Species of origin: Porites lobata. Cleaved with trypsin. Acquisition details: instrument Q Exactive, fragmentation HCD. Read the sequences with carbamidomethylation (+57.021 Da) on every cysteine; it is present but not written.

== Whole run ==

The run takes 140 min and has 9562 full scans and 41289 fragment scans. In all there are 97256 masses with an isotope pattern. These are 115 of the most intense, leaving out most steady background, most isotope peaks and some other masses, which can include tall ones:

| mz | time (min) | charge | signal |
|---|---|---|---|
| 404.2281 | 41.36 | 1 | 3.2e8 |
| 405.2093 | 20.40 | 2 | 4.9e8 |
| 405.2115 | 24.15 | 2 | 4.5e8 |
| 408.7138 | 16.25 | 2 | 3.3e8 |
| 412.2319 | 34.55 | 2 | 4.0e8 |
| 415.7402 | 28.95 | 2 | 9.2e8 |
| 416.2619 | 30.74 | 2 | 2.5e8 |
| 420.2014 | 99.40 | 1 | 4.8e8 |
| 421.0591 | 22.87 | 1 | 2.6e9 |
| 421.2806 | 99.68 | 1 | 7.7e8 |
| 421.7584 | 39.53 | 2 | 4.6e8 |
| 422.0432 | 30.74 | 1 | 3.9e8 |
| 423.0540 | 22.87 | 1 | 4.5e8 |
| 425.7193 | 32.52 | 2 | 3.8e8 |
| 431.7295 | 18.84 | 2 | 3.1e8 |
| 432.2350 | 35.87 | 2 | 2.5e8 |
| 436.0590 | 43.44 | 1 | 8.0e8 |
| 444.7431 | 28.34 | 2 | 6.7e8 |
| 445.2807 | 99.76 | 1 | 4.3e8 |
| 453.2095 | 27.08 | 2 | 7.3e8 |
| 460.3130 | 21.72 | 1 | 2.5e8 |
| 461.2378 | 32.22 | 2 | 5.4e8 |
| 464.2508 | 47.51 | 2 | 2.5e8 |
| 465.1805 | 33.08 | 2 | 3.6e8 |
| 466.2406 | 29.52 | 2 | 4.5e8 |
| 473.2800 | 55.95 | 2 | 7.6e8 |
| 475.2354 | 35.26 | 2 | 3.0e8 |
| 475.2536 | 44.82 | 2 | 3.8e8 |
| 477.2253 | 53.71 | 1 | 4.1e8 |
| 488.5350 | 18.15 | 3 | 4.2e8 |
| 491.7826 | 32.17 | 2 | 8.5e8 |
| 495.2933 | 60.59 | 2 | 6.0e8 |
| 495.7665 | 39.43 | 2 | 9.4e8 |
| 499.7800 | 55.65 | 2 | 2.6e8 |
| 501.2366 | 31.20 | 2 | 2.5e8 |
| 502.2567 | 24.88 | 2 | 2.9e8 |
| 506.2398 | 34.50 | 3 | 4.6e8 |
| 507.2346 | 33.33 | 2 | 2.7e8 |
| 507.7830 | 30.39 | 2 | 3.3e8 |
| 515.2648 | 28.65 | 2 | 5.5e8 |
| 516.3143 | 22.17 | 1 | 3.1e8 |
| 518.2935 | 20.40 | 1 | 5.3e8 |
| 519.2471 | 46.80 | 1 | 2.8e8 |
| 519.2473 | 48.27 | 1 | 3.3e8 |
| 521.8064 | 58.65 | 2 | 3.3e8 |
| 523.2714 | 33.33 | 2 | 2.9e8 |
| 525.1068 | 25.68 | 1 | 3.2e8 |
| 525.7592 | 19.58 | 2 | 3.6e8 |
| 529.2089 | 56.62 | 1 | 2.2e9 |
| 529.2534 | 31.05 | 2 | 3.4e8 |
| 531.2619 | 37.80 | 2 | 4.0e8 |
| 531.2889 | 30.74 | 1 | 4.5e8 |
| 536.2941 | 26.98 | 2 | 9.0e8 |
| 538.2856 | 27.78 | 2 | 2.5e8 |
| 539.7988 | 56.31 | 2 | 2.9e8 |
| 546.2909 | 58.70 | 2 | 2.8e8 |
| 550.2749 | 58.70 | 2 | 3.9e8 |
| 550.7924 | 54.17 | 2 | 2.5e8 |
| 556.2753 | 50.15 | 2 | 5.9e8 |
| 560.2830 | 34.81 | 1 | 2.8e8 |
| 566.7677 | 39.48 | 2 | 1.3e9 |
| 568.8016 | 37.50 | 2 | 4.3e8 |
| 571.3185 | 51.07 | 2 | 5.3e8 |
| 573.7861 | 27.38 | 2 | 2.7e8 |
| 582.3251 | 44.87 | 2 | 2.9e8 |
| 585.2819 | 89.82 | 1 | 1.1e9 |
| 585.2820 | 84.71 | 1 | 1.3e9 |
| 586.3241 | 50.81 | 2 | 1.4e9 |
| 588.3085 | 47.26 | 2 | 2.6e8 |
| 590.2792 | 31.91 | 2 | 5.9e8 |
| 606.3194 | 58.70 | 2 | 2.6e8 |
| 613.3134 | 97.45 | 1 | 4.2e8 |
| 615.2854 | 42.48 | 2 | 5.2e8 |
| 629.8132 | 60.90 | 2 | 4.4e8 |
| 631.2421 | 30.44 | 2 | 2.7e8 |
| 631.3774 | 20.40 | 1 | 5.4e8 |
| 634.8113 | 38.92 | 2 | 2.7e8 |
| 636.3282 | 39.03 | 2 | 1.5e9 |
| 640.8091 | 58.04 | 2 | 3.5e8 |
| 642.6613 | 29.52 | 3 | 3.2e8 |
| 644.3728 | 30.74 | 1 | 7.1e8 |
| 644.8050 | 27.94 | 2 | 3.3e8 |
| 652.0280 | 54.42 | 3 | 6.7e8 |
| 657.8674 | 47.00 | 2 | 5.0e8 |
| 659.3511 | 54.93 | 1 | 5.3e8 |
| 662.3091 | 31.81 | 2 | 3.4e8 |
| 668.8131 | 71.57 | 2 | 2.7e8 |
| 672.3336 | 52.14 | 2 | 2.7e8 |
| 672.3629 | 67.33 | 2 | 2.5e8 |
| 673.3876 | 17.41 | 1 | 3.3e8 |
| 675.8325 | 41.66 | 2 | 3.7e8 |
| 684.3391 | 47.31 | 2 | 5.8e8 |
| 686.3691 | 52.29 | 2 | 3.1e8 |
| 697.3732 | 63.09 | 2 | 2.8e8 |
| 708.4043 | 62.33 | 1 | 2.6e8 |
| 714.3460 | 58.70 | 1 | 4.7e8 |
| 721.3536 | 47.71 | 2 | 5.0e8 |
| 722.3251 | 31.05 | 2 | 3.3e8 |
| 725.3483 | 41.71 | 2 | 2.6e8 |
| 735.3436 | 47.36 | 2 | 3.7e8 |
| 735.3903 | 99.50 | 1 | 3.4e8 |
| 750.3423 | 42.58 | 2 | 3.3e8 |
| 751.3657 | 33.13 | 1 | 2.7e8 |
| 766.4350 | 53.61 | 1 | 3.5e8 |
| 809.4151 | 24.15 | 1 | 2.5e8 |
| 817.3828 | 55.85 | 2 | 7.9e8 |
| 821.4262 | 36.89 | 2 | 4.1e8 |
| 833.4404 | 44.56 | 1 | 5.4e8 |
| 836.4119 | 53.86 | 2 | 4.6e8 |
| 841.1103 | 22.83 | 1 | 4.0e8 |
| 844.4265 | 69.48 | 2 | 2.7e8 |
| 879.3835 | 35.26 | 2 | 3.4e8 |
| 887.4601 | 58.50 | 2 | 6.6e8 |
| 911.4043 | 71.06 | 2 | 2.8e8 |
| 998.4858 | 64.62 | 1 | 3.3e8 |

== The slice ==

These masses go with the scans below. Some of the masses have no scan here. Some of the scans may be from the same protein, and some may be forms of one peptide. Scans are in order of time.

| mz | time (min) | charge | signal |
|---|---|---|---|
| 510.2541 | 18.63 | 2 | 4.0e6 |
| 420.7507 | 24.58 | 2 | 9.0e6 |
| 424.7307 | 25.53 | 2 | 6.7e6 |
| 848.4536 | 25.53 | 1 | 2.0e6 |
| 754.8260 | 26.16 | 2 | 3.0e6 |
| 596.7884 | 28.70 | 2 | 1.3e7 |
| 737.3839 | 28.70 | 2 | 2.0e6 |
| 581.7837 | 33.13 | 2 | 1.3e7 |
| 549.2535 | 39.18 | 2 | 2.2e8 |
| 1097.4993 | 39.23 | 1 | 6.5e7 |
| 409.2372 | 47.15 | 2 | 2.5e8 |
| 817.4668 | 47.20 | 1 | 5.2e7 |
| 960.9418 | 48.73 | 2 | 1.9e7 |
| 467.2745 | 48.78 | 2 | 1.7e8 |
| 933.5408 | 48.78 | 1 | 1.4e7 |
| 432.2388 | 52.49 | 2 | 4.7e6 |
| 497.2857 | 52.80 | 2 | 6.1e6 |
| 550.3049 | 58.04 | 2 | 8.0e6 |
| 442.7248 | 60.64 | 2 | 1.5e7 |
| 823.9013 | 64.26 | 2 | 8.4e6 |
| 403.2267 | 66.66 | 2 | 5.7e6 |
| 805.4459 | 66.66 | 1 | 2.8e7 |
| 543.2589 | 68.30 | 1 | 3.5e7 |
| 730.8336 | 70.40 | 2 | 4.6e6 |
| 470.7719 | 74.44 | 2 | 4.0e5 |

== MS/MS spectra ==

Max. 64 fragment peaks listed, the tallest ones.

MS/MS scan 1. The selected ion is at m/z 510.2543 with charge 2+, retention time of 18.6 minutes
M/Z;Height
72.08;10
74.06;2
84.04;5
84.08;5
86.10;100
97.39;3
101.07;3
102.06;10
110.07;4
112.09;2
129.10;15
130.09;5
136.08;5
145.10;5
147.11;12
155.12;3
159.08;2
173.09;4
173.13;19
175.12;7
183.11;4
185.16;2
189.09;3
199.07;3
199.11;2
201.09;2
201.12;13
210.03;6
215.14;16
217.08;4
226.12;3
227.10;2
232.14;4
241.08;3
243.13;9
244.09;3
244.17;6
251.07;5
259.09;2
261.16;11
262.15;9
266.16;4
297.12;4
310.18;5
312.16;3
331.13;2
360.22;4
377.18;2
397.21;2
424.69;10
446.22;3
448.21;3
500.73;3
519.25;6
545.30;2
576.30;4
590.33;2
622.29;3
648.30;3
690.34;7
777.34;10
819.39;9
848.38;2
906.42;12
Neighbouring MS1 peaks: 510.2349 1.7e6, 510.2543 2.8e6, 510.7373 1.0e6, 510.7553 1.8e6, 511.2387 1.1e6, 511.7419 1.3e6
Fragment matches: 72.08 = immonium V | 84.04 = immonium E-18 | 84.08 = immonium K-17 | 86.10 = immonium L/I | 102.06 = immonium E | 129.10 = y1-18 | 130.09 = y1-17 | 147.11 = y1 | 173.13 = a2 | 183.11 = b2-18 | 189.09 = SE-28 internal | 199.07 = SE-18 internal | 201.12 = b2 | 217.08 = SE internal | 244.09 = EN internal | 261.16 = y2 | 312.16 = b3-18 | 331.13 = SEN internal | 360.22 = y3 | 576.30 = y5 | 690.34 = y6 | 819.39 = y7 | 906.42 = y8
Proposed sequence: LSENSEVNK (99%)

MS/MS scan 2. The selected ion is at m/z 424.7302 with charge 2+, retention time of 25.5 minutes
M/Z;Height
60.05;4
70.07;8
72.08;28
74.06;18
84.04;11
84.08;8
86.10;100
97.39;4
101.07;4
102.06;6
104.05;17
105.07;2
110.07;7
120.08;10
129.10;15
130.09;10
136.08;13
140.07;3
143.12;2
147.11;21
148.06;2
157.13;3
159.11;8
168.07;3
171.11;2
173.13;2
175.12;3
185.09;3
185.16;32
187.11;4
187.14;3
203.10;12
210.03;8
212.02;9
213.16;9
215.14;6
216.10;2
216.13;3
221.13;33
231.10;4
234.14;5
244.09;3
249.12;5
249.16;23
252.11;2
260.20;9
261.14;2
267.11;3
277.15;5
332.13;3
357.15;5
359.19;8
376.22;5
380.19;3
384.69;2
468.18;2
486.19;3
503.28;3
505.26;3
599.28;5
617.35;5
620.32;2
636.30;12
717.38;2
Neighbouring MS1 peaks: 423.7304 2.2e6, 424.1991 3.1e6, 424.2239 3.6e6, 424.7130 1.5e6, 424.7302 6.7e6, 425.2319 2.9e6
Fragment matches: 60.05 = immonium S | 72.08 = immonium V | 84.04 = immonium E-18 | 84.08 = immonium K-17 | 86.10 = immonium L/I | 102.06 = immonium E | 104.05 = immonium M | 129.10 = y1-18 | 130.09 = y1-17 | 147.11 = y1 | 185.16 = a2 | 213.16 = b2 | 216.13 = y2-18 | 234.14 = y2 | 332.13 = MEA internal | 359.19 = y4-17 | 376.22 = y4 | 505.26 = y5 | 636.30 = y6
Proposed sequence: IVMEAASK (98%)

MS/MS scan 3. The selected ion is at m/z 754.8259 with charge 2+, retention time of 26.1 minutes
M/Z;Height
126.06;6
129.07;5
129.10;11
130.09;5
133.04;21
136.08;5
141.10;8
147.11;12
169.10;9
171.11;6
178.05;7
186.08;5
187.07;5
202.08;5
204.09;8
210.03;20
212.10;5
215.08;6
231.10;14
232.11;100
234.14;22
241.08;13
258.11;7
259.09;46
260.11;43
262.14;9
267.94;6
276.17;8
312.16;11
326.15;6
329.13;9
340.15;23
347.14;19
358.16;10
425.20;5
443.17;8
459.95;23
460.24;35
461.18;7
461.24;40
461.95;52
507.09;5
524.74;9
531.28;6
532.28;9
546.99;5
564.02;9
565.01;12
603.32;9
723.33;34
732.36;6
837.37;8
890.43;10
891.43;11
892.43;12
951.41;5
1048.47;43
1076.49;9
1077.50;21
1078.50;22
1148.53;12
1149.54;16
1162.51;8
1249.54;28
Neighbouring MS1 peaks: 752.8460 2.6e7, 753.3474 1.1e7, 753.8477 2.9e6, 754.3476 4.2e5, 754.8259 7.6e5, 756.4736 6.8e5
Fragment matches: 129.10 = y1-18 | 130.09 = y1-17 | 133.04 = a1 | 136.08 = immonium Y | 147.11 = y1 | 232.11 = a2 | 260.11 = b2 | 262.14 = y2 | 326.15 = NPN internal | 329.13 = b3-18 | 347.14 = b3 | 425.20 = y3 | 443.17 = b4-18 | 461.18 = b4 | 524.74 = y9^2 | 723.33 = y6 | 837.37 = y7 | 951.41 = y8 | 1048.47 = y9 | 1162.51 = y10 | 1249.54 = y11
Proposed sequence: CVSNPNNPSNYDK (99%)

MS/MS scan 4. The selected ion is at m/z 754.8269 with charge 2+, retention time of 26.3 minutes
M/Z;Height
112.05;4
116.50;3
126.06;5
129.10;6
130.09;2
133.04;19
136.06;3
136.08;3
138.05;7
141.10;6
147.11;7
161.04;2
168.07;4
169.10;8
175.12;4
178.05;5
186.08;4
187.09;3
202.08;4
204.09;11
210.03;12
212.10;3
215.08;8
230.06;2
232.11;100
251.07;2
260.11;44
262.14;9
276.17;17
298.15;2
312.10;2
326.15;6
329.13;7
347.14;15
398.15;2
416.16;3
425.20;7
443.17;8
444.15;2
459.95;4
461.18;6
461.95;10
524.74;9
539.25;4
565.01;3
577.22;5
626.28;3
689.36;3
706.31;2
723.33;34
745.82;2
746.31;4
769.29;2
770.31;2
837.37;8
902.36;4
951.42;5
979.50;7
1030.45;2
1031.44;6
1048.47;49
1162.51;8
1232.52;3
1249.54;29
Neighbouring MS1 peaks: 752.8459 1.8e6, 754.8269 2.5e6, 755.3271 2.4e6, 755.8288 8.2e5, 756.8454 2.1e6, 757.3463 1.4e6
Same precursor as scan 3 and at about the same time. Recurring here: scan 3's y3, y6, y7, y8, y9, y9^2, y10 and y11.
Fragment matches: 129.10 = y1-18 | 130.09 = y1-17 | 133.04 = a1 | 136.08 = immonium Y | 147.11 = y1 | 202.08 = SN internal | 212.10 = NP internal | 232.11 = a2 | 260.11 = b2 | 262.14 = y2 | 326.15 = NPN internal | 329.13 = b3-18 | 347.14 = b3 | 425.20 = y3 | 443.17 = b4-18 | 444.15 = b4-17 | 461.18 = b4 | 524.74 = y9^2 | 539.25 = y4 | 577.22 = PSNYD internal | 626.28 = y5 | 706.31 = y6-17 | 723.33 = y6 | 745.82 = p-18^2 | 746.31 = p-17^2 | 769.29 = b7-17 | 837.37 = y7 | 951.42 = y8 | 1030.45 = y9-18 | 1031.44 = y9-17 | 1048.47 = y9 | 1162.51 = y10 | 1232.52 = y11-17 | 1249.54 = y11
Proposed sequence: CVSNPNNPSNYDK (99%)

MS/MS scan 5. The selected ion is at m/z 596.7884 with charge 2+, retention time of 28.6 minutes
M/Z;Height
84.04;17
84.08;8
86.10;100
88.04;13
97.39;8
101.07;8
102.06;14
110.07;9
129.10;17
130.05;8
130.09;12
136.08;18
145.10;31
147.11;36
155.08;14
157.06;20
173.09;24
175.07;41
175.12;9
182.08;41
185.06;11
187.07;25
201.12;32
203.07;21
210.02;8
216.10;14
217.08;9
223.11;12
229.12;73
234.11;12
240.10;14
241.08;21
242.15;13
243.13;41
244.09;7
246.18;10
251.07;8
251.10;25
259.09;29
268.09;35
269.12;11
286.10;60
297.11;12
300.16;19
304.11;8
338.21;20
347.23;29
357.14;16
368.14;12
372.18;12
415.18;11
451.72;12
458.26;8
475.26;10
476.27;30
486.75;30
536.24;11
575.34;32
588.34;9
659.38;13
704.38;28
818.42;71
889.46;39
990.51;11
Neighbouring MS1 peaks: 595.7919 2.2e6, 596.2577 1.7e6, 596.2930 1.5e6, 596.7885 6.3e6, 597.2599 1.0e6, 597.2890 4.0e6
Fragment matches: 84.04 = immonium E-18 | 84.08 = immonium K-17 | 88.04 = a1 | 102.06 = immonium E | 129.10 = y1-18 | 130.09 = y1-17 | 147.11 = y1 | 175.07 = a2 | 185.06 = b2-18 | 203.07 = b2 | 246.18 = y2 | 286.10 = b3-18 | 304.11 = b3 | 347.23 = y3 | 357.14 = b4-18 | 458.26 = y4-18 | 476.27 = y4 | 486.75 = y9-18^2 | 575.34 = y5 | 704.38 = y6 | 818.42 = y7 | 889.46 = y8 | 990.51 = y9
Proposed sequence: DSTANEVETVK (99%)

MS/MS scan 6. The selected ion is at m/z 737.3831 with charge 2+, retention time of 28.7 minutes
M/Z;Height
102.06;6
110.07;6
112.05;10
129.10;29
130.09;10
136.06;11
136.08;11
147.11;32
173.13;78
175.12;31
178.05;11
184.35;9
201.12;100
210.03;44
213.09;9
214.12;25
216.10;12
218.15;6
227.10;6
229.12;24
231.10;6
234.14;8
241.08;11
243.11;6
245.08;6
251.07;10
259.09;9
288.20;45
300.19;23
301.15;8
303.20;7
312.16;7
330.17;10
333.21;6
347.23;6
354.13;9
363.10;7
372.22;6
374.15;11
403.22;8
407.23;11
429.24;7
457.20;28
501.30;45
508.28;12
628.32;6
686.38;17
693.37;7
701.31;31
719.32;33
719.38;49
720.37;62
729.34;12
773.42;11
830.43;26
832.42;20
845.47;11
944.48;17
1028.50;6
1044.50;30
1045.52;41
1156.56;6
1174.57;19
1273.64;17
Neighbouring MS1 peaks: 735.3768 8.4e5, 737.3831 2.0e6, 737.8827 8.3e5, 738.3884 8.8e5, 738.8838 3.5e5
Fragment matches: 102.06 = immonium E | 129.10 = y1-18 | 130.09 = y1-17 | 147.11 = y1 | 173.13 = a2 | 201.12 = b2 | 300.19 = b3 | 303.20 = y3 | 312.16 = VET-18 internal | 330.17 = VET internal | 429.24 = b4 | 501.30 = y5 | 628.32 = y13-18^2 | 686.38 = y7 | 773.42 = y8 | 830.43 = y9 | 944.48 = y10 | 1028.50 = y11-17 | 1045.52 = y11 | 1156.56 = y12-18 | 1174.57 = y12 | 1273.64 = y13
Proposed sequence: TVVETNGSGQPTGVK (99%)

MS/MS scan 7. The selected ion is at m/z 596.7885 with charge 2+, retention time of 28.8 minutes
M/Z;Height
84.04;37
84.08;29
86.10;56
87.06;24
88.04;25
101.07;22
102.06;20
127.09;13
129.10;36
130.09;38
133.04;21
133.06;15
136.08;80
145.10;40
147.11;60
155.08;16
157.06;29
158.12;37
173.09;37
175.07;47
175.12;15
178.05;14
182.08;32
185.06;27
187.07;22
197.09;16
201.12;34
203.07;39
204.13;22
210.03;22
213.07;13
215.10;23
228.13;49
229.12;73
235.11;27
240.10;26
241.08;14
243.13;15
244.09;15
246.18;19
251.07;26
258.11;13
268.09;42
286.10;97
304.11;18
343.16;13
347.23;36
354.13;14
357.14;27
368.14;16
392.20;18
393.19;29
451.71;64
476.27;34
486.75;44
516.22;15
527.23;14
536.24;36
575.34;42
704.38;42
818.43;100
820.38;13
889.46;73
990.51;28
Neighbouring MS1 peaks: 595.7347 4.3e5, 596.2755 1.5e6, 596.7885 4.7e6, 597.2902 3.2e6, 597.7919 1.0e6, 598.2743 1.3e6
The same precursor as scan 5 and at about the same time. Shared peaks include scan 5's y2, y3, y4, y5, y6, y7, y8 and y9.
Fragment matches: 84.04 = immonium E-18 | 84.08 = immonium K-17 | 87.06 = immonium N | 88.04 = a1 | 102.06 = immonium E | 129.10 = y1-18 | 130.09 = y1-17 | 147.11 = y1 | 175.07 = a2 | 185.06 = b2-18 | 203.07 = b2 | 246.18 = y2 | 286.10 = b3-18 | 304.11 = b3 | 343.16 = NEV internal | 347.23 = y3 | 357.14 = b4-18 | 476.27 = y4 | 486.75 = y9-18^2 | 575.34 = y5 | 704.38 = y6 | 818.43 = y7 | 889.46 = y8 | 990.51 = y9
Proposed sequence: DSTANEVETVK (99%)

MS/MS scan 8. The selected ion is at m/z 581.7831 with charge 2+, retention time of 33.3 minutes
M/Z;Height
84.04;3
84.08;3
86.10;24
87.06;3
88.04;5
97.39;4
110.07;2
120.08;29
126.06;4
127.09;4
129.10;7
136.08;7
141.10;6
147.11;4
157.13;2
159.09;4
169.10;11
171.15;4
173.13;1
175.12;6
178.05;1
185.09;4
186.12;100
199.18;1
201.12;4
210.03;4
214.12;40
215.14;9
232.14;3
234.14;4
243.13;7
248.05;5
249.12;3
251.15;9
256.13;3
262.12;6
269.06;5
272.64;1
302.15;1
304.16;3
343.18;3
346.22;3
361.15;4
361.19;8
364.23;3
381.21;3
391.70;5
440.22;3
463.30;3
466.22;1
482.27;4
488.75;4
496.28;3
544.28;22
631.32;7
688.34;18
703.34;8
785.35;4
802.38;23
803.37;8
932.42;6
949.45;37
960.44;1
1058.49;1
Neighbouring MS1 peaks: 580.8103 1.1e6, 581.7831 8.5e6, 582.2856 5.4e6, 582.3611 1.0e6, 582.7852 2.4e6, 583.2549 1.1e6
Fragment matches: 87.06 = a1 | 120.08 = immonium F | 175.12 = y1 | 185.09 = SP internal | 186.12 = a2 | 214.12 = b2 | 232.14 = y2 | 262.12 = FN internal | 272.64 = y5^2 | 343.18 = b3-18 | 361.19 = b3 | 466.22 = y9-18^2 | 544.28 = y5 | 631.32 = y6 | 688.34 = y7 | 785.35 = y8-17 | 802.38 = y8 | 932.42 = y9-17 | 949.45 = y9
Proposed sequence: NVFNGSPNTGR (98%)

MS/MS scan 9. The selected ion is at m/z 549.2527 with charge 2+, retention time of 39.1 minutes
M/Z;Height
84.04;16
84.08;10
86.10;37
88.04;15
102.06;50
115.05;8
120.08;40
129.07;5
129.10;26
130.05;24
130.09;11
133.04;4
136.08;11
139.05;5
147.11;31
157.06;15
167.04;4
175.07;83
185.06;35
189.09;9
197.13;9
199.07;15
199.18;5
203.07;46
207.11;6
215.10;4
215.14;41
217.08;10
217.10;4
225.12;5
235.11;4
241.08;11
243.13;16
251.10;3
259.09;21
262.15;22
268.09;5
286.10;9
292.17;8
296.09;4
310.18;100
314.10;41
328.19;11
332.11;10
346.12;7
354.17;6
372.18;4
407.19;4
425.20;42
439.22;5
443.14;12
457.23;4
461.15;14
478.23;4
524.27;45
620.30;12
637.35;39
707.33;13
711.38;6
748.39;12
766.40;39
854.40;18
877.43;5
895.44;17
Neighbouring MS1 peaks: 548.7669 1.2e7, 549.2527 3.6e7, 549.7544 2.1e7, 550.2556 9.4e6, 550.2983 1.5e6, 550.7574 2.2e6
Fragment matches: 84.04 = immonium E-18 | 84.08 = immonium K-17 | 86.10 = immonium L/I | 88.04 = a1 | 102.06 = immonium E | 129.10 = y1-18 | 130.09 = y1-17 | 136.08 = immonium Y | 147.11 = y1 | 175.07 = a2 | 185.06 = b2-18 | 189.09 = SE-28 internal | 199.07 = SE-18 internal | 203.07 = b2 | 215.10 = VD internal | 215.14 = EI-28 internal | 217.08 = SE internal | 225.12 = EI-18 internal | 241.08 = EE-18 internal | 243.13 = EI internal | 259.09 = EE internal | 292.17 = y2-18 | 310.18 = y2 | 314.10 = b3-18 | 328.19 = IVD internal | 332.11 = b3 | 346.12 = SEE internal | 354.17 = EEI-18 internal | 372.18 = EEI internal | 407.19 = y3-18 | 425.20 = y3 | 439.22 = y7-18^2 | 443.14 = b4-18 | 457.23 = EIVD internal | 461.15 = b4 | 524.27 = y4 | 637.35 = y5 | 748.39 = y6-18 | 766.40 = y6 | 877.43 = y7-18 | 895.44 = y7
Proposed sequence: DSEEIVDYK (99%)

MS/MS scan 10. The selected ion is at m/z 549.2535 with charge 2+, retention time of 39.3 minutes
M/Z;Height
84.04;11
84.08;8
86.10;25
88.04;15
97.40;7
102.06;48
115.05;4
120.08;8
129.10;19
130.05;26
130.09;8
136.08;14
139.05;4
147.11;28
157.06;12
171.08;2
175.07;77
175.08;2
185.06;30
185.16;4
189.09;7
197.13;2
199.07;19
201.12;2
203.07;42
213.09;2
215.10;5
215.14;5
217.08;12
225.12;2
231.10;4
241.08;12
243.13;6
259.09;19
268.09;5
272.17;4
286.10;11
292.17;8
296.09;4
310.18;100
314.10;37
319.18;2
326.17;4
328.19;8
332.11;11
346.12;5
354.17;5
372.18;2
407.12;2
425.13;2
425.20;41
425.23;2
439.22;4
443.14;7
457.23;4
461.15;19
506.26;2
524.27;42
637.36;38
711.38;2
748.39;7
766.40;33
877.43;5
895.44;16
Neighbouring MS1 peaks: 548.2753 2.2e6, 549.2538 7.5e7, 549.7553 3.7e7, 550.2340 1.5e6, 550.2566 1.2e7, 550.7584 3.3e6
Same precursor as scan 9 and at about the same time. Shared peaks include that scan's b4, y1, y2, y3, y4, y5, y6 and y7.
Fragment matches: 84.04 = immonium E-18 | 84.08 = immonium K-17 | 86.10 = immonium L/I | 88.04 = a1 | 102.06 = immonium E | 129.10 = y1-18 | 130.09 = y1-17 | 136.08 = immonium Y | 147.11 = y1 | 175.07 = a2 | 185.06 = b2-18 | 189.09 = SE-28 internal | 199.07 = SE-18 internal | 203.07 = b2 | 215.10 = VD internal | 215.14 = EI-28 internal | 217.08 = SE internal | 225.12 = EI-18 internal | 231.10 = EE-28 internal | 241.08 = EE-18 internal | 243.13 = EI internal | 259.09 = EE internal | 292.17 = y2-18 | 310.18 = y2 | 314.10 = b3-18 | 319.18 = y5^2 | 328.19 = IVD internal | 332.11 = b3 | 346.12 = SEE internal | 354.17 = EEI-18 internal | 372.18 = EEI internal | 425.20 = y3 | 439.22 = y7-18^2 | 443.14 = b4-18 | 457.23 = EIVD internal | 461.15 = b4 | 506.26 = y4-18 | 524.27 = y4 | 637.36 = y5 | 748.39 = y6-18 | 766.40 = y6 | 877.43 = y7-18 | 895.44 = y7
Proposed sequence: DSEEIVDYK (99%)

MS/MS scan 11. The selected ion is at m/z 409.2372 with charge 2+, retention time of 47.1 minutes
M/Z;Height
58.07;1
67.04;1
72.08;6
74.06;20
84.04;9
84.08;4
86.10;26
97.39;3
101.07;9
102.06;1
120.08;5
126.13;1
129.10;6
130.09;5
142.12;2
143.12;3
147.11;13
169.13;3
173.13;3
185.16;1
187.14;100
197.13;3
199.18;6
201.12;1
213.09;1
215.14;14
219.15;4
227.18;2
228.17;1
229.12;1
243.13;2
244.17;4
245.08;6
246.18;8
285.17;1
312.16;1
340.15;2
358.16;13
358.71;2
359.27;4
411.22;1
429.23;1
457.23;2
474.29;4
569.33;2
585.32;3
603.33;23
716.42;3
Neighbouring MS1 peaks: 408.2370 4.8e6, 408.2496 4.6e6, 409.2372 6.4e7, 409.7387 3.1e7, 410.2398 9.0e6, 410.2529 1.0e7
Fragment matches: 72.08 = immonium V | 74.06 = a1 | 84.04 = immonium E-18 | 84.08 = immonium K-17 | 86.10 = immonium L/I | 102.06 = immonium E | 129.10 = y1-18 | 130.09 = y1-17 | 147.11 = y1 | 187.14 = a2 | 197.13 = b2-18 | 201.12 = DL-28 internal | 215.14 = b2 | 228.17 = y2-18 | 229.12 = DL internal | 243.13 = LE internal | 245.08 = ED internal | 246.18 = y2 | 340.15 = LED-18 internal | 358.16 = LED internal | 358.71 = y6^2 | 359.27 = y3 | 457.23 = EDLV internal | 474.29 = y4 | 585.32 = y5-18 | 603.33 = y5 | 716.42 = y6
Proposed sequence: TLEDLVK (99%)

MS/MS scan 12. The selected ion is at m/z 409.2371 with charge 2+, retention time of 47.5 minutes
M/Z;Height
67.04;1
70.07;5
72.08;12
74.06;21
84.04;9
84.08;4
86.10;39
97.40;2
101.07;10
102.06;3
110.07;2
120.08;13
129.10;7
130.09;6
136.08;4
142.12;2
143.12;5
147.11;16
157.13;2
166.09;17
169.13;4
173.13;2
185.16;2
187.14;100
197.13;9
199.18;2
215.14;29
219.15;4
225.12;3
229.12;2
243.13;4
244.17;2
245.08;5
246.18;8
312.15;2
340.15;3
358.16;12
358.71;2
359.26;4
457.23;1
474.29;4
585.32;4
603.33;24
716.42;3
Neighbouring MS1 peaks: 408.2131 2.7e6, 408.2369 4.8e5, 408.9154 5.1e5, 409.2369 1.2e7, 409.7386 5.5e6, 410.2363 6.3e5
Same precursor as scan 11 and at about the same time. The peaks in common include that scan's b2, y1, y2, y3, y4, y5, y6 and y6^2.
Fragment matches: 72.08 = immonium V | 74.06 = a1 | 84.04 = immonium E-18 | 84.08 = immonium K-17 | 86.10 = immonium L/I | 102.06 = immonium E | 129.10 = y1-18 | 130.09 = y1-17 | 147.11 = y1 | 187.14 = a2 | 197.13 = b2-18 | 215.14 = b2 | 225.12 = LE-18 internal | 229.12 = DL internal | 243.13 = LE internal | 245.08 = ED internal | 246.18 = y2 | 340.15 = LED-18 internal | 358.16 = LED internal | 358.71 = y6^2 | 359.26 = y3 | 457.23 = EDLV internal | 474.29 = y4 | 585.32 = y5-18 | 603.33 = y5 | 716.42 = y6
Proposed sequence: TLEDLVK (99%)

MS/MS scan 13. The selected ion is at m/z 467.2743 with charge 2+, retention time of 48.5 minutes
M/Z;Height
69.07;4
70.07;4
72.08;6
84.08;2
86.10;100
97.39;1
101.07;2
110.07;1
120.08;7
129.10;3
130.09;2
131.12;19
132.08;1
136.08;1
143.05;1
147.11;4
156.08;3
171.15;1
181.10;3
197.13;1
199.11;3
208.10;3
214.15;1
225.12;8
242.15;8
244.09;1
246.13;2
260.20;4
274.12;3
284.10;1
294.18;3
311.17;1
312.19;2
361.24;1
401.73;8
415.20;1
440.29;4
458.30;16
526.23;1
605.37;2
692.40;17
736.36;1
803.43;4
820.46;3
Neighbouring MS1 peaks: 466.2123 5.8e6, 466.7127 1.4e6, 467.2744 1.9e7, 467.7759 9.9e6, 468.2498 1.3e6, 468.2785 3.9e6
Fragment matches: 70.07 = immonium P | 84.08 = immonium K-17 | 86.10 = immonium L/I | 101.07 = immonium Q | 120.08 = immonium F | 129.10 = y1-18 | 130.09 = y1-17 | 147.11 = y1 | 181.10 = PT-18 internal | 199.11 = PT internal | 214.15 = a2 | 225.12 = b2-17 | 242.15 = b2 | 260.20 = y2 | 294.18 = y5-18^2 | 311.17 = b3-18 | 312.19 = PTL internal | 361.24 = y3 | 401.73 = y7-18^2 | 440.29 = y4-18 | 458.30 = y4 | 605.37 = y5 | 692.40 = y6 | 803.43 = y7-17 | 820.46 = y7
Proposed sequence: IQSFPTLK (99%)

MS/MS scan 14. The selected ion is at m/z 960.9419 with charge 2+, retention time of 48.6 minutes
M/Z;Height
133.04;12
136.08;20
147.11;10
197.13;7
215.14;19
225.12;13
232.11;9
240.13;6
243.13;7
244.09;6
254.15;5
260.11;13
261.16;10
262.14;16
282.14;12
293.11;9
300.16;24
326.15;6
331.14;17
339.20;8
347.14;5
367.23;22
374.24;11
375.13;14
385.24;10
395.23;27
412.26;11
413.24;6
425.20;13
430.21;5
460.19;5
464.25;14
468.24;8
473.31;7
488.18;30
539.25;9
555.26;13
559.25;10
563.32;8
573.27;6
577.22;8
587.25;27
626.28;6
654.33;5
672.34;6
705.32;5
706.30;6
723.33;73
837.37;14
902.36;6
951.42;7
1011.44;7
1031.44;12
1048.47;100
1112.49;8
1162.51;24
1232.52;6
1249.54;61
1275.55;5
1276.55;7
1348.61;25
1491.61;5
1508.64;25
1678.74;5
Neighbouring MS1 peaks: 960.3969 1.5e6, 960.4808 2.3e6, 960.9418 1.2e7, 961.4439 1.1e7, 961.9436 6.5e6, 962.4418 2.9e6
Relative to scan 4, the neutral mass is about 412.23 Da heavier. The peaks in common include scan 4's y4, y5, y6, y7, y8, y9, y10 and y11. Moved by the same mass: scan 4's b2 to 672.34 (b6 here).
Fragment matches: 133.04 = immonium C(cam) | 136.08 = immonium Y | 147.11 = y1 | 215.14 = a2 | 225.12 = b2-18 | 232.11 = CV-28 internal | 243.13 = b2 | 260.11 = CV internal | 262.14 = y2 | 282.14 = b3-18 | 300.16 = b3 | 326.15 = NPN internal | 331.14 = GLC internal | 347.14 = CVS internal | 385.24 = a4 | 395.23 = b4-18 | 413.24 = b4 | 425.20 = y3 | 430.21 = GLCV internal | 539.25 = y4 | 555.26 = b5-18 | 573.27 = b5 | 577.22 = PSNYD internal | 626.28 = y5 | 654.33 = b6-18 | 672.34 = b6 | 705.32 = y6-18 | 706.30 = y6-17 | 723.33 = y6 | 837.37 = y7 | 951.42 = y8 | 1031.44 = y9-17 | 1048.47 = y9 | 1162.51 = y10 | 1232.52 = y11-17 | 1249.54 = y11 | 1348.61 = y12 | 1491.61 = y13-17 | 1508.64 = y13 | 1678.74 = y15
Proposed sequence: EIGLCVSNPNNPSNYDK (99%)

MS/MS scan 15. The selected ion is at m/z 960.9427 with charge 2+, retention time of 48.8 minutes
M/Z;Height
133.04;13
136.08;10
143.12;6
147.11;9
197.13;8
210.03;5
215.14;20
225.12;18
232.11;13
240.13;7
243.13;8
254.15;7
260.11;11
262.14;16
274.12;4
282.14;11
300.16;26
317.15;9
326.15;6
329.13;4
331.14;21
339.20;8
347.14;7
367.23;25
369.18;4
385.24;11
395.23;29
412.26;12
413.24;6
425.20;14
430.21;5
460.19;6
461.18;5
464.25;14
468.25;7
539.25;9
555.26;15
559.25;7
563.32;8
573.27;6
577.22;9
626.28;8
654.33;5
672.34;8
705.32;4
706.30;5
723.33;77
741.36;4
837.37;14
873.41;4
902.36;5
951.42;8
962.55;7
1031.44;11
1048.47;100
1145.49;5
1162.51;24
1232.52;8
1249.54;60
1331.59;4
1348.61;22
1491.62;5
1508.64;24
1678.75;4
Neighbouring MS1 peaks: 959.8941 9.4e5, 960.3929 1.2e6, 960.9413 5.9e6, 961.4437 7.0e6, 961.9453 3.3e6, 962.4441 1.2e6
The same precursor as scan 14 and at about the same time. The peaks in common include that scan's y7, y8, y9, y10, y11, y12, y13 and y15.
Fragment matches: 133.04 = immonium C(cam) | 136.08 = immonium Y | 147.11 = y1 | 215.14 = a2 | 225.12 = b2-18 | 232.11 = CV-28 internal | 243.13 = b2 | 260.11 = CV internal | 262.14 = y2 | 274.12 = LC internal | 282.14 = b3-18 | 300.16 = b3 | 326.15 = NPN internal | 329.13 = CVS-18 internal | 331.14 = GLC internal | 347.14 = CVS internal | 385.24 = a4 | 395.23 = b4-18 | 413.24 = b4 | 425.20 = y3 | 430.21 = GLCV internal | 461.18 = CVSN internal | 539.25 = y4 | 555.26 = b5-18 | 573.27 = b5 | 577.22 = PSNYD internal | 626.28 = y5 | 654.33 = b6-18 | 672.34 = b6 | 705.32 = y6-18 | 706.30 = y6-17 | 723.33 = y6 | 741.36 = b7-18 | 837.37 = y7 | 873.41 = b8 | 951.42 = y8 | 1031.44 = y9-17 | 1048.47 = y9 | 1145.49 = y10-17 | 1162.51 = y10 | 1232.52 = y11-17 | 1249.54 = y11 | 1331.59 = y12-17 | 1348.61 = y12 | 1491.62 = y13-17 | 1508.64 = y13 | 1678.75 = y15
Proposed sequence: EIGLCVSNPNNPSNYDK (99%)

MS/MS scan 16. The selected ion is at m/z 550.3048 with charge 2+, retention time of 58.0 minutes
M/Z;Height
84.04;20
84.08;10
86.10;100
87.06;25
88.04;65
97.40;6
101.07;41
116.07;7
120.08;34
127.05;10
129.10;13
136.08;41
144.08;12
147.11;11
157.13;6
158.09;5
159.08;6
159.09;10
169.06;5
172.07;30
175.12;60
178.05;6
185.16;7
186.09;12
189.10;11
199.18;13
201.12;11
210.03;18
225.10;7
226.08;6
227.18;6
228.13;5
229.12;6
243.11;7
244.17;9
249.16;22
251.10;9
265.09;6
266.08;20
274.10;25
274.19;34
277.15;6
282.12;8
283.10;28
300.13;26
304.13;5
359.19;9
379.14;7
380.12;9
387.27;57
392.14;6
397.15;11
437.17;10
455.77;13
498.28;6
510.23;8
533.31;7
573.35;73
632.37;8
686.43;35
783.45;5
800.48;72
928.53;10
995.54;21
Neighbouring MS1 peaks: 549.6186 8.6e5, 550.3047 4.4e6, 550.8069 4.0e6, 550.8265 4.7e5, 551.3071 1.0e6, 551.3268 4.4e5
Fragment matches: 84.04 = immonium Q-17 | 86.10 = immonium L/I | 87.06 = a1 | 101.07 = immonium Q | 144.08 = a2 | 158.09 = y1-17 | 159.09 = immonium W | 172.07 = b2 | 175.12 = y1 | 186.09 = GQ internal | 228.13 = NL internal | 243.11 = QN internal | 274.19 = y2 | 282.12 = b3-18 | 283.10 = b3-17 | 300.13 = b3 | 387.27 = y3 | 397.15 = b4-17 | 510.23 = b5-17 | 573.35 = y4 | 686.43 = y5 | 783.45 = y6-17 | 800.48 = y6 | 928.53 = y7
Proposed sequence: NGQNLWLVR (99%)

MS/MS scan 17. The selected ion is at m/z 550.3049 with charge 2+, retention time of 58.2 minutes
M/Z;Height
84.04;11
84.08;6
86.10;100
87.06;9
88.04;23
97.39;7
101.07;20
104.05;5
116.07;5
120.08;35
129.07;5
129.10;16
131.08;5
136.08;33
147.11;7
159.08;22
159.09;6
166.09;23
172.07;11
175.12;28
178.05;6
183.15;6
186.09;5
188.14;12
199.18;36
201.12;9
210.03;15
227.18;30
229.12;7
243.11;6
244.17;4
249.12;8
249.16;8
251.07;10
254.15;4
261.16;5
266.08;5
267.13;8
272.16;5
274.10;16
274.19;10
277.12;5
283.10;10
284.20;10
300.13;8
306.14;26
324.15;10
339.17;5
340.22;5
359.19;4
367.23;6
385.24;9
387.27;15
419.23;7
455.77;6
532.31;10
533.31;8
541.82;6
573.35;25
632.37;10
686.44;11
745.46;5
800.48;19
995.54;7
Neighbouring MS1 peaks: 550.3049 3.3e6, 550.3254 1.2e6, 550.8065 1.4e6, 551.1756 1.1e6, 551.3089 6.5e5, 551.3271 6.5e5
The same precursor as scan 16 and at about the same time. Recurring here: that scan's b2, b3, y1, y2, y3, y4, y5 and y6.
Fragment matches: 84.04 = immonium Q-17 | 86.10 = immonium L/I | 87.06 = a1 | 101.07 = immonium Q | 159.09 = immonium W | 172.07 = b2 | 175.12 = y1 | 274.19 = y2 | 283.10 = b3-17 | 300.13 = b3 | 387.27 = y3 | 573.35 = y4 | 686.44 = y5 | 800.48 = y6
Proposed sequence: NGQNLWLVR (99%)

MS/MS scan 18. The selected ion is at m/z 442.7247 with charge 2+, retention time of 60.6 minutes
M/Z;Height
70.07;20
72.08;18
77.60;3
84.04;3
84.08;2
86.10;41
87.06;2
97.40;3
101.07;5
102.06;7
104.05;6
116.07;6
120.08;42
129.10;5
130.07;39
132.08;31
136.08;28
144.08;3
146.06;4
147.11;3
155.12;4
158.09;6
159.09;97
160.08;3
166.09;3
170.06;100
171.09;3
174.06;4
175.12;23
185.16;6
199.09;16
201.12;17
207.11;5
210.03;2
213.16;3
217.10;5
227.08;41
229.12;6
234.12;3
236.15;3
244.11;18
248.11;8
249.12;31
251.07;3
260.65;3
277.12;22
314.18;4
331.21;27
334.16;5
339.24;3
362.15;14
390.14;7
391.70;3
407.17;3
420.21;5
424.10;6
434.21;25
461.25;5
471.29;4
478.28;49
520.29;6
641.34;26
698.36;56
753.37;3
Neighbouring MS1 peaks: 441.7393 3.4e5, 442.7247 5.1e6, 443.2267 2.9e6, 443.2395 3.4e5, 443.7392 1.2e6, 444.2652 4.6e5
Fragment matches: 72.08 = immonium V | 120.08 = immonium F | 136.08 = immonium Y | 158.09 = y1-17 | 159.09 = immonium W | 175.12 = y1 | 244.11 = b2 | 314.18 = y3-17 | 331.21 = y3 | 407.17 = b3 | 434.21 = p-17^2 | 461.25 = y4-17 | 478.28 = y4 | 641.34 = y5 | 698.36 = y6
Proposed sequence: WGYFGVR (99%)

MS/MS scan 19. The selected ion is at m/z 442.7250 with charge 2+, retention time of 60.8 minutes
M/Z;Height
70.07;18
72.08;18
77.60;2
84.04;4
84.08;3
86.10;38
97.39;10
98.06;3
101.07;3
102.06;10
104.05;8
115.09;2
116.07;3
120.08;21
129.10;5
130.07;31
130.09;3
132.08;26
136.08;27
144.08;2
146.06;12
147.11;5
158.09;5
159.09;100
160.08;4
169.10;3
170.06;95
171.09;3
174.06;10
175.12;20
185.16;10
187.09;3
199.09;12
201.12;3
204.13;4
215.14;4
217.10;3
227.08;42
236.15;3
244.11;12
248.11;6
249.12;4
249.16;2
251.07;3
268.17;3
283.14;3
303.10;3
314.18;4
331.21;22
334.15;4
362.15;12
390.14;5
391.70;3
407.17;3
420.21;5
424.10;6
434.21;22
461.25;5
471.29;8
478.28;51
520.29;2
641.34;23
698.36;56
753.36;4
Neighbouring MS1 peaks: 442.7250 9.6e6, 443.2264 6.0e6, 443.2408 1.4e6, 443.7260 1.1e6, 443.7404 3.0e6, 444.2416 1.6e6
The same precursor as scan 18 and at about the same time. The peaks in common include scan 18's b2, b3, y1, y3, y4, y5 and y6.
Fragment matches: 72.08 = immonium V | 120.08 = immonium F | 136.08 = immonium Y | 158.09 = y1-17 | 159.09 = immonium W | 175.12 = y1 | 244.11 = b2 | 314.18 = y3-17 | 331.21 = y3 | 407.17 = b3 | 434.21 = p-17^2 | 461.25 = y4-17 | 478.28 = y4 | 641.34 = y5 | 698.36 = y6
Proposed sequence: WGYFGVR (99%)

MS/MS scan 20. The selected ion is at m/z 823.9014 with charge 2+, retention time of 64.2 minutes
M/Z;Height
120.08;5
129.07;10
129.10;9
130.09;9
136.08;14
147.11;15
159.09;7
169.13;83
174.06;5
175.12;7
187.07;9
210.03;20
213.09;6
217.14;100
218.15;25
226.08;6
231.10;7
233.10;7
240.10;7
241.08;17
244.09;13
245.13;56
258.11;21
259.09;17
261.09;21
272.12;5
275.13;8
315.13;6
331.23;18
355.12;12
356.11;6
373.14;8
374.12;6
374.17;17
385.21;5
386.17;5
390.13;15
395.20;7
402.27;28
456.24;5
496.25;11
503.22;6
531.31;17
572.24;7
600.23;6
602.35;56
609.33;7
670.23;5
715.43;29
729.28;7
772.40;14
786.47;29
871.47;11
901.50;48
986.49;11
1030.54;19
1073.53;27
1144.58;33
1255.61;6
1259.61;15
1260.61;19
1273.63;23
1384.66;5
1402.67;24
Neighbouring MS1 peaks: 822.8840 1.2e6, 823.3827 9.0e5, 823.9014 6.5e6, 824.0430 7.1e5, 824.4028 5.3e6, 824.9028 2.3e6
Fragment matches: 129.10 = y1-18 | 130.09 = y1-17 | 147.11 = y1 | 187.07 = DA internal | 217.14 = a2 | 218.15 = y2 | 226.08 = EN-18 internal | 231.10 = EE-28 internal | 233.10 = ME-28 internal | 241.08 = EE-18 internal | 244.09 = EN internal | 245.13 = b2 | 259.09 = EE internal | 261.09 = ME internal | 272.12 = AEA internal | 331.23 = y3 | 355.12 = EEN-18 internal | 373.14 = EEN internal | 374.17 = b3 | 385.21 = AIAE internal | 390.13 = MEE internal | 402.27 = y4 | 503.22 = b4 | 531.31 = y5 | 600.23 = b5-17 | 602.35 = y6 | 715.43 = y7 | 729.28 = b6-17 | 786.47 = y8 | 901.50 = y9 | 1030.54 = y10 | 1144.58 = y11 | 1255.61 = y12-18 | 1273.63 = y12 | 1384.66 = y13-18 | 1402.67 = y13
Proposed sequence: LMEENEDAIAEALAK (99%)

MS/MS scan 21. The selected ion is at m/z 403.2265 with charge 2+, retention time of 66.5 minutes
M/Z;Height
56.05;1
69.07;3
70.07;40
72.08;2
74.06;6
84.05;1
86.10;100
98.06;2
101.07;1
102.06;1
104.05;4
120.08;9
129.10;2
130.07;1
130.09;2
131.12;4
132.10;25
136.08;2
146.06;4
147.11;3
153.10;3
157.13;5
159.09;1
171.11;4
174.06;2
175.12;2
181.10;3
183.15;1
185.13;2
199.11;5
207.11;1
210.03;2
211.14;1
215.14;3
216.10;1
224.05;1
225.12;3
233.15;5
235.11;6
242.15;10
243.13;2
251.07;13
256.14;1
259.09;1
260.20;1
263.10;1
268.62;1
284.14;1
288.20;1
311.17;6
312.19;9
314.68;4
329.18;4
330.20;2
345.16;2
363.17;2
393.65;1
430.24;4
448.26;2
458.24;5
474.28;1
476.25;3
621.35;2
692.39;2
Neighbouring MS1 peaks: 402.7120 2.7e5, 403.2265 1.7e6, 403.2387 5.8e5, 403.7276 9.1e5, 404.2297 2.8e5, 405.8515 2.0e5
Against scan 13, the neutral mass is about 128.10 Da lighter. The peaks in common include that scan's b2. Moved by the same mass: that scan's y2 to 132.10 (y1 here), y3 to 233.15 (y2 here), y4 to 330.20 (y3 here).
Fragment matches: 70.07 = immonium P | 74.06 = immonium T | 84.05 = immonium Q-17 | 86.10 = immonium L/I | 101.07 = immonium Q | 120.08 = immonium F | 132.10 = y1 | 171.11 = PT-28 internal | 181.10 = PT-18 internal | 199.11 = PT internal | 207.11 = SF-28 internal | 215.14 = y2-18 | 216.10 = QS internal | 225.12 = b2-17 | 233.15 = y2 | 235.11 = SF internal | 242.15 = b2 | 311.17 = b3-18 | 312.19 = y3-18 | 329.18 = b3 | 330.20 = y3 | 345.16 = QSF-18 internal | 363.17 = QSF internal | 448.26 = a4 | 458.24 = b4-18 | 476.25 = b4
Proposed sequence: IQSFPTL (95%)

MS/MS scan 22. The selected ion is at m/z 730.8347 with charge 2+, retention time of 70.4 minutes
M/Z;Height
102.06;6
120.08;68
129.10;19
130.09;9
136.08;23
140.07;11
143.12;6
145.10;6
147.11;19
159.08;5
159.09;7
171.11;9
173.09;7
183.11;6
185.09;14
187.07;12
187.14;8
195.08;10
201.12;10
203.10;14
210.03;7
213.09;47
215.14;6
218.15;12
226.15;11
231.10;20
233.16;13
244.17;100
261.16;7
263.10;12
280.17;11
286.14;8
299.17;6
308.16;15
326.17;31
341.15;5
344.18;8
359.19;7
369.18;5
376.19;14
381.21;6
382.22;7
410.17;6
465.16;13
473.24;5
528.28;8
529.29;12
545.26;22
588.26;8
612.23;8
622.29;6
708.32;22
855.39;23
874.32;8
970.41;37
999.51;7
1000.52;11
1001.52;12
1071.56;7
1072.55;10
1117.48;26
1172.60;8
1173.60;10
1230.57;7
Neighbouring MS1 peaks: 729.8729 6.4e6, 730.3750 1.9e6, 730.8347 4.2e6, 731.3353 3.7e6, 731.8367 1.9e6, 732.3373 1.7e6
Fragment matches: 102.06 = a1 | 120.08 = immonium F | 129.10 = y1-18 | 130.09 = y1-17 | 136.08 = immonium Y | 147.11 = y1 | 159.08 = GE-28 internal | 187.07 = GE internal | 187.14 = TL-28 internal | 203.10 = a2 | 213.09 = b2-18 | 215.14 = TL internal | 226.15 = y2-18 | 231.10 = b2 | 233.16 = LF-28 internal | 244.17 = y2 | 261.16 = LF internal | 263.10 = FD internal | 326.17 = b3-18 | 344.18 = b3 | 359.19 = y3 | 376.19 = LFD internal | 410.17 = FDF internal | 465.16 = YGED internal | 473.24 = b4-18 | 545.26 = y5 | 588.26 = b5-18 | 708.32 = y6 | 855.39 = y7 | 970.41 = y8 | 1117.48 = y9 | 1230.57 = y10
Proposed sequence: ETLFDFYGEDPK (99%)

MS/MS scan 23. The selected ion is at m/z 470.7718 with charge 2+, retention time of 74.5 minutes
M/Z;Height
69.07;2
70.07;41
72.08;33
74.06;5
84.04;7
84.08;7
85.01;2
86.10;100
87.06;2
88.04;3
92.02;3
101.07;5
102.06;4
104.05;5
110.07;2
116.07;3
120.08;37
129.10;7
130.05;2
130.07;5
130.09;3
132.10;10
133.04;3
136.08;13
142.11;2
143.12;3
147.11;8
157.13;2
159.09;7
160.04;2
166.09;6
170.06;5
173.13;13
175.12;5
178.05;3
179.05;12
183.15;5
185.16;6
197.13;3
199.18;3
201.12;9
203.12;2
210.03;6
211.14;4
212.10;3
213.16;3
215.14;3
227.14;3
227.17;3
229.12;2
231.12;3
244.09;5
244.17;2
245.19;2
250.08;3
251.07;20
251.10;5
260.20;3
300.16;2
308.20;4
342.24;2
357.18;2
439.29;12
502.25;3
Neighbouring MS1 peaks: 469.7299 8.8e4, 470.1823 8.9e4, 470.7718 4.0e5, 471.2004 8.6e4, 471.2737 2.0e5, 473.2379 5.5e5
Fragment matches: 70.07 = immonium P | 72.08 = immonium V | 86.10 = immonium L/I | 88.04 = immonium D | 132.10 = y1 | 173.13 = a2 | 183.15 = PL-28 internal | 197.13 = VP internal | 201.12 = b2 | 211.14 = PL internal | 227.17 = y2-18 | 245.19 = y2 | 308.20 = PPL internal | 342.24 = y3 | 439.29 = y4 | 502.25 = b5
Proposed sequence: SLSDVPPLL (55%)

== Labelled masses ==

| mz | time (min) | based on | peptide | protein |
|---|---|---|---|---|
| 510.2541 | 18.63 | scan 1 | LSENSEVNK | Rho GTPase-activating protein 17 (A0ABN8R1Z2) |
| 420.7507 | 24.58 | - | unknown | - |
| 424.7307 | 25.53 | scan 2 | IVMEAASK | Aldehyde dehydrogenase (A0ABN8QVG1) |
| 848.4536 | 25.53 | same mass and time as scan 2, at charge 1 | IVMEAASK | Aldehyde dehydrogenase (A0ABN8QVG1) |
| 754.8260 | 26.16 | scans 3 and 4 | CVSNPNNPSNYDK | Uncharacterized protein (A0ABN8R918) |
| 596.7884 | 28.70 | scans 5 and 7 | DSTANEVETVK | Protein disulfide-isomerase (A0ABN8QYD3) |
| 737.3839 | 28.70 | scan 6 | TVVETNGSGQPTGVK | Rho GTPase-activating protein 17 (A0ABN8R1Z2) |
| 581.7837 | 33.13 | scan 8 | NVFNGSPNTGR | Uncharacterized protein (A0ABN8QJF1) |
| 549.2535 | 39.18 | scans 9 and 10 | DSEEIVDYK | Protein disulfide-isomerase (A0ABN8QYD3) |
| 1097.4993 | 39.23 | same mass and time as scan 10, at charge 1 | DSEEIVDYK | Protein disulfide-isomerase (A0ABN8QYD3) |
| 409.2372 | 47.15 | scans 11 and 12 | TLEDLVK | Protein disulfide-isomerase (A0ABN8QYD3) |
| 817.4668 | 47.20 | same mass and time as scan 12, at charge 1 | TLEDLVK | Protein disulfide-isomerase (A0ABN8QYD3) |
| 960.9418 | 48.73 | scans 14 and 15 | EIGLCVSNPNNPSNYDK | Uncharacterized protein (A0ABN8R918) |
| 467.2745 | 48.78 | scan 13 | IQSFPTLK | Protein disulfide-isomerase (A0ABN8QYD3) |
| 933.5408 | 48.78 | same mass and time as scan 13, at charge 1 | IQSFPTLK | Protein disulfide-isomerase (A0ABN8QYD3) |
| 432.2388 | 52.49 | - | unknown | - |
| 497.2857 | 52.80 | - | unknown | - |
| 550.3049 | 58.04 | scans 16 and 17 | NGQNLWLVR | Uncharacterized protein (A0ABN8QJF1) |
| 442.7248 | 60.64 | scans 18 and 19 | WGYFGVR | Uncharacterized protein (A0ABN8R918) |
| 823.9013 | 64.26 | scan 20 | LMEENEDAIAEALAK | Aldehyde dehydrogenase (A0ABN8QVG1) |
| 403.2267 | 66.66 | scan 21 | IQSFPTL | Protein disulfide-isomerase (A0ABN8QYD3) |
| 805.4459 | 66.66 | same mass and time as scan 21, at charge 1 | IQSFPTL | Protein disulfide-isomerase (A0ABN8QYD3) |
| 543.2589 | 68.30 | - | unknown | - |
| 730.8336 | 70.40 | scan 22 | ETLFDFYGEDPK | Aldehyde dehydrogenase (A0ABN8QVG1) |
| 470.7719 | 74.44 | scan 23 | SLSDVPPLL (uncertain) | Aldehyde dehydrogenase (A0ABN8QVG1), if the peptide is right |

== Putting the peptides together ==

- Scans 1 and 6: 2 peptides of Rho GTPase-activating protein 17 (PLOB_00012345, A0ABN8R1Z2). These scans cover residues 416-424 and 481-495 of its 532 residues.
- Scans 2, 20 and 22: 3 peptides of Aldehyde dehydrogenase (PLOB_00009372, A0ABN8QVG1). These scans cover residues 42-56, 202-209 and 273-284 of its 500 residues. Scan 23 may belong here too.
- Scans 3, 4, 14, 15, 18 and 19: 3 peptides of Uncharacterized protein (PLOB_00015851, A0ABN8R918). These scans cover residues 346-369 of its 447 residues.
- Scans 5, 7, 9, 10, 11, 12, 13 and 21: 5 peptides of Protein disulfide-isomerase (PLOB_00012322, A0ABN8QYD3). These scans cover residues 428-446, 451-459 and 463-469 of its 524 residues.
- Scans 8, 16 and 17: 2 peptides of Uncharacterized protein (PLOB_00007246, A0ABN8QJF1). These scans cover residues 101-111 and 147-155 of its 286 residues.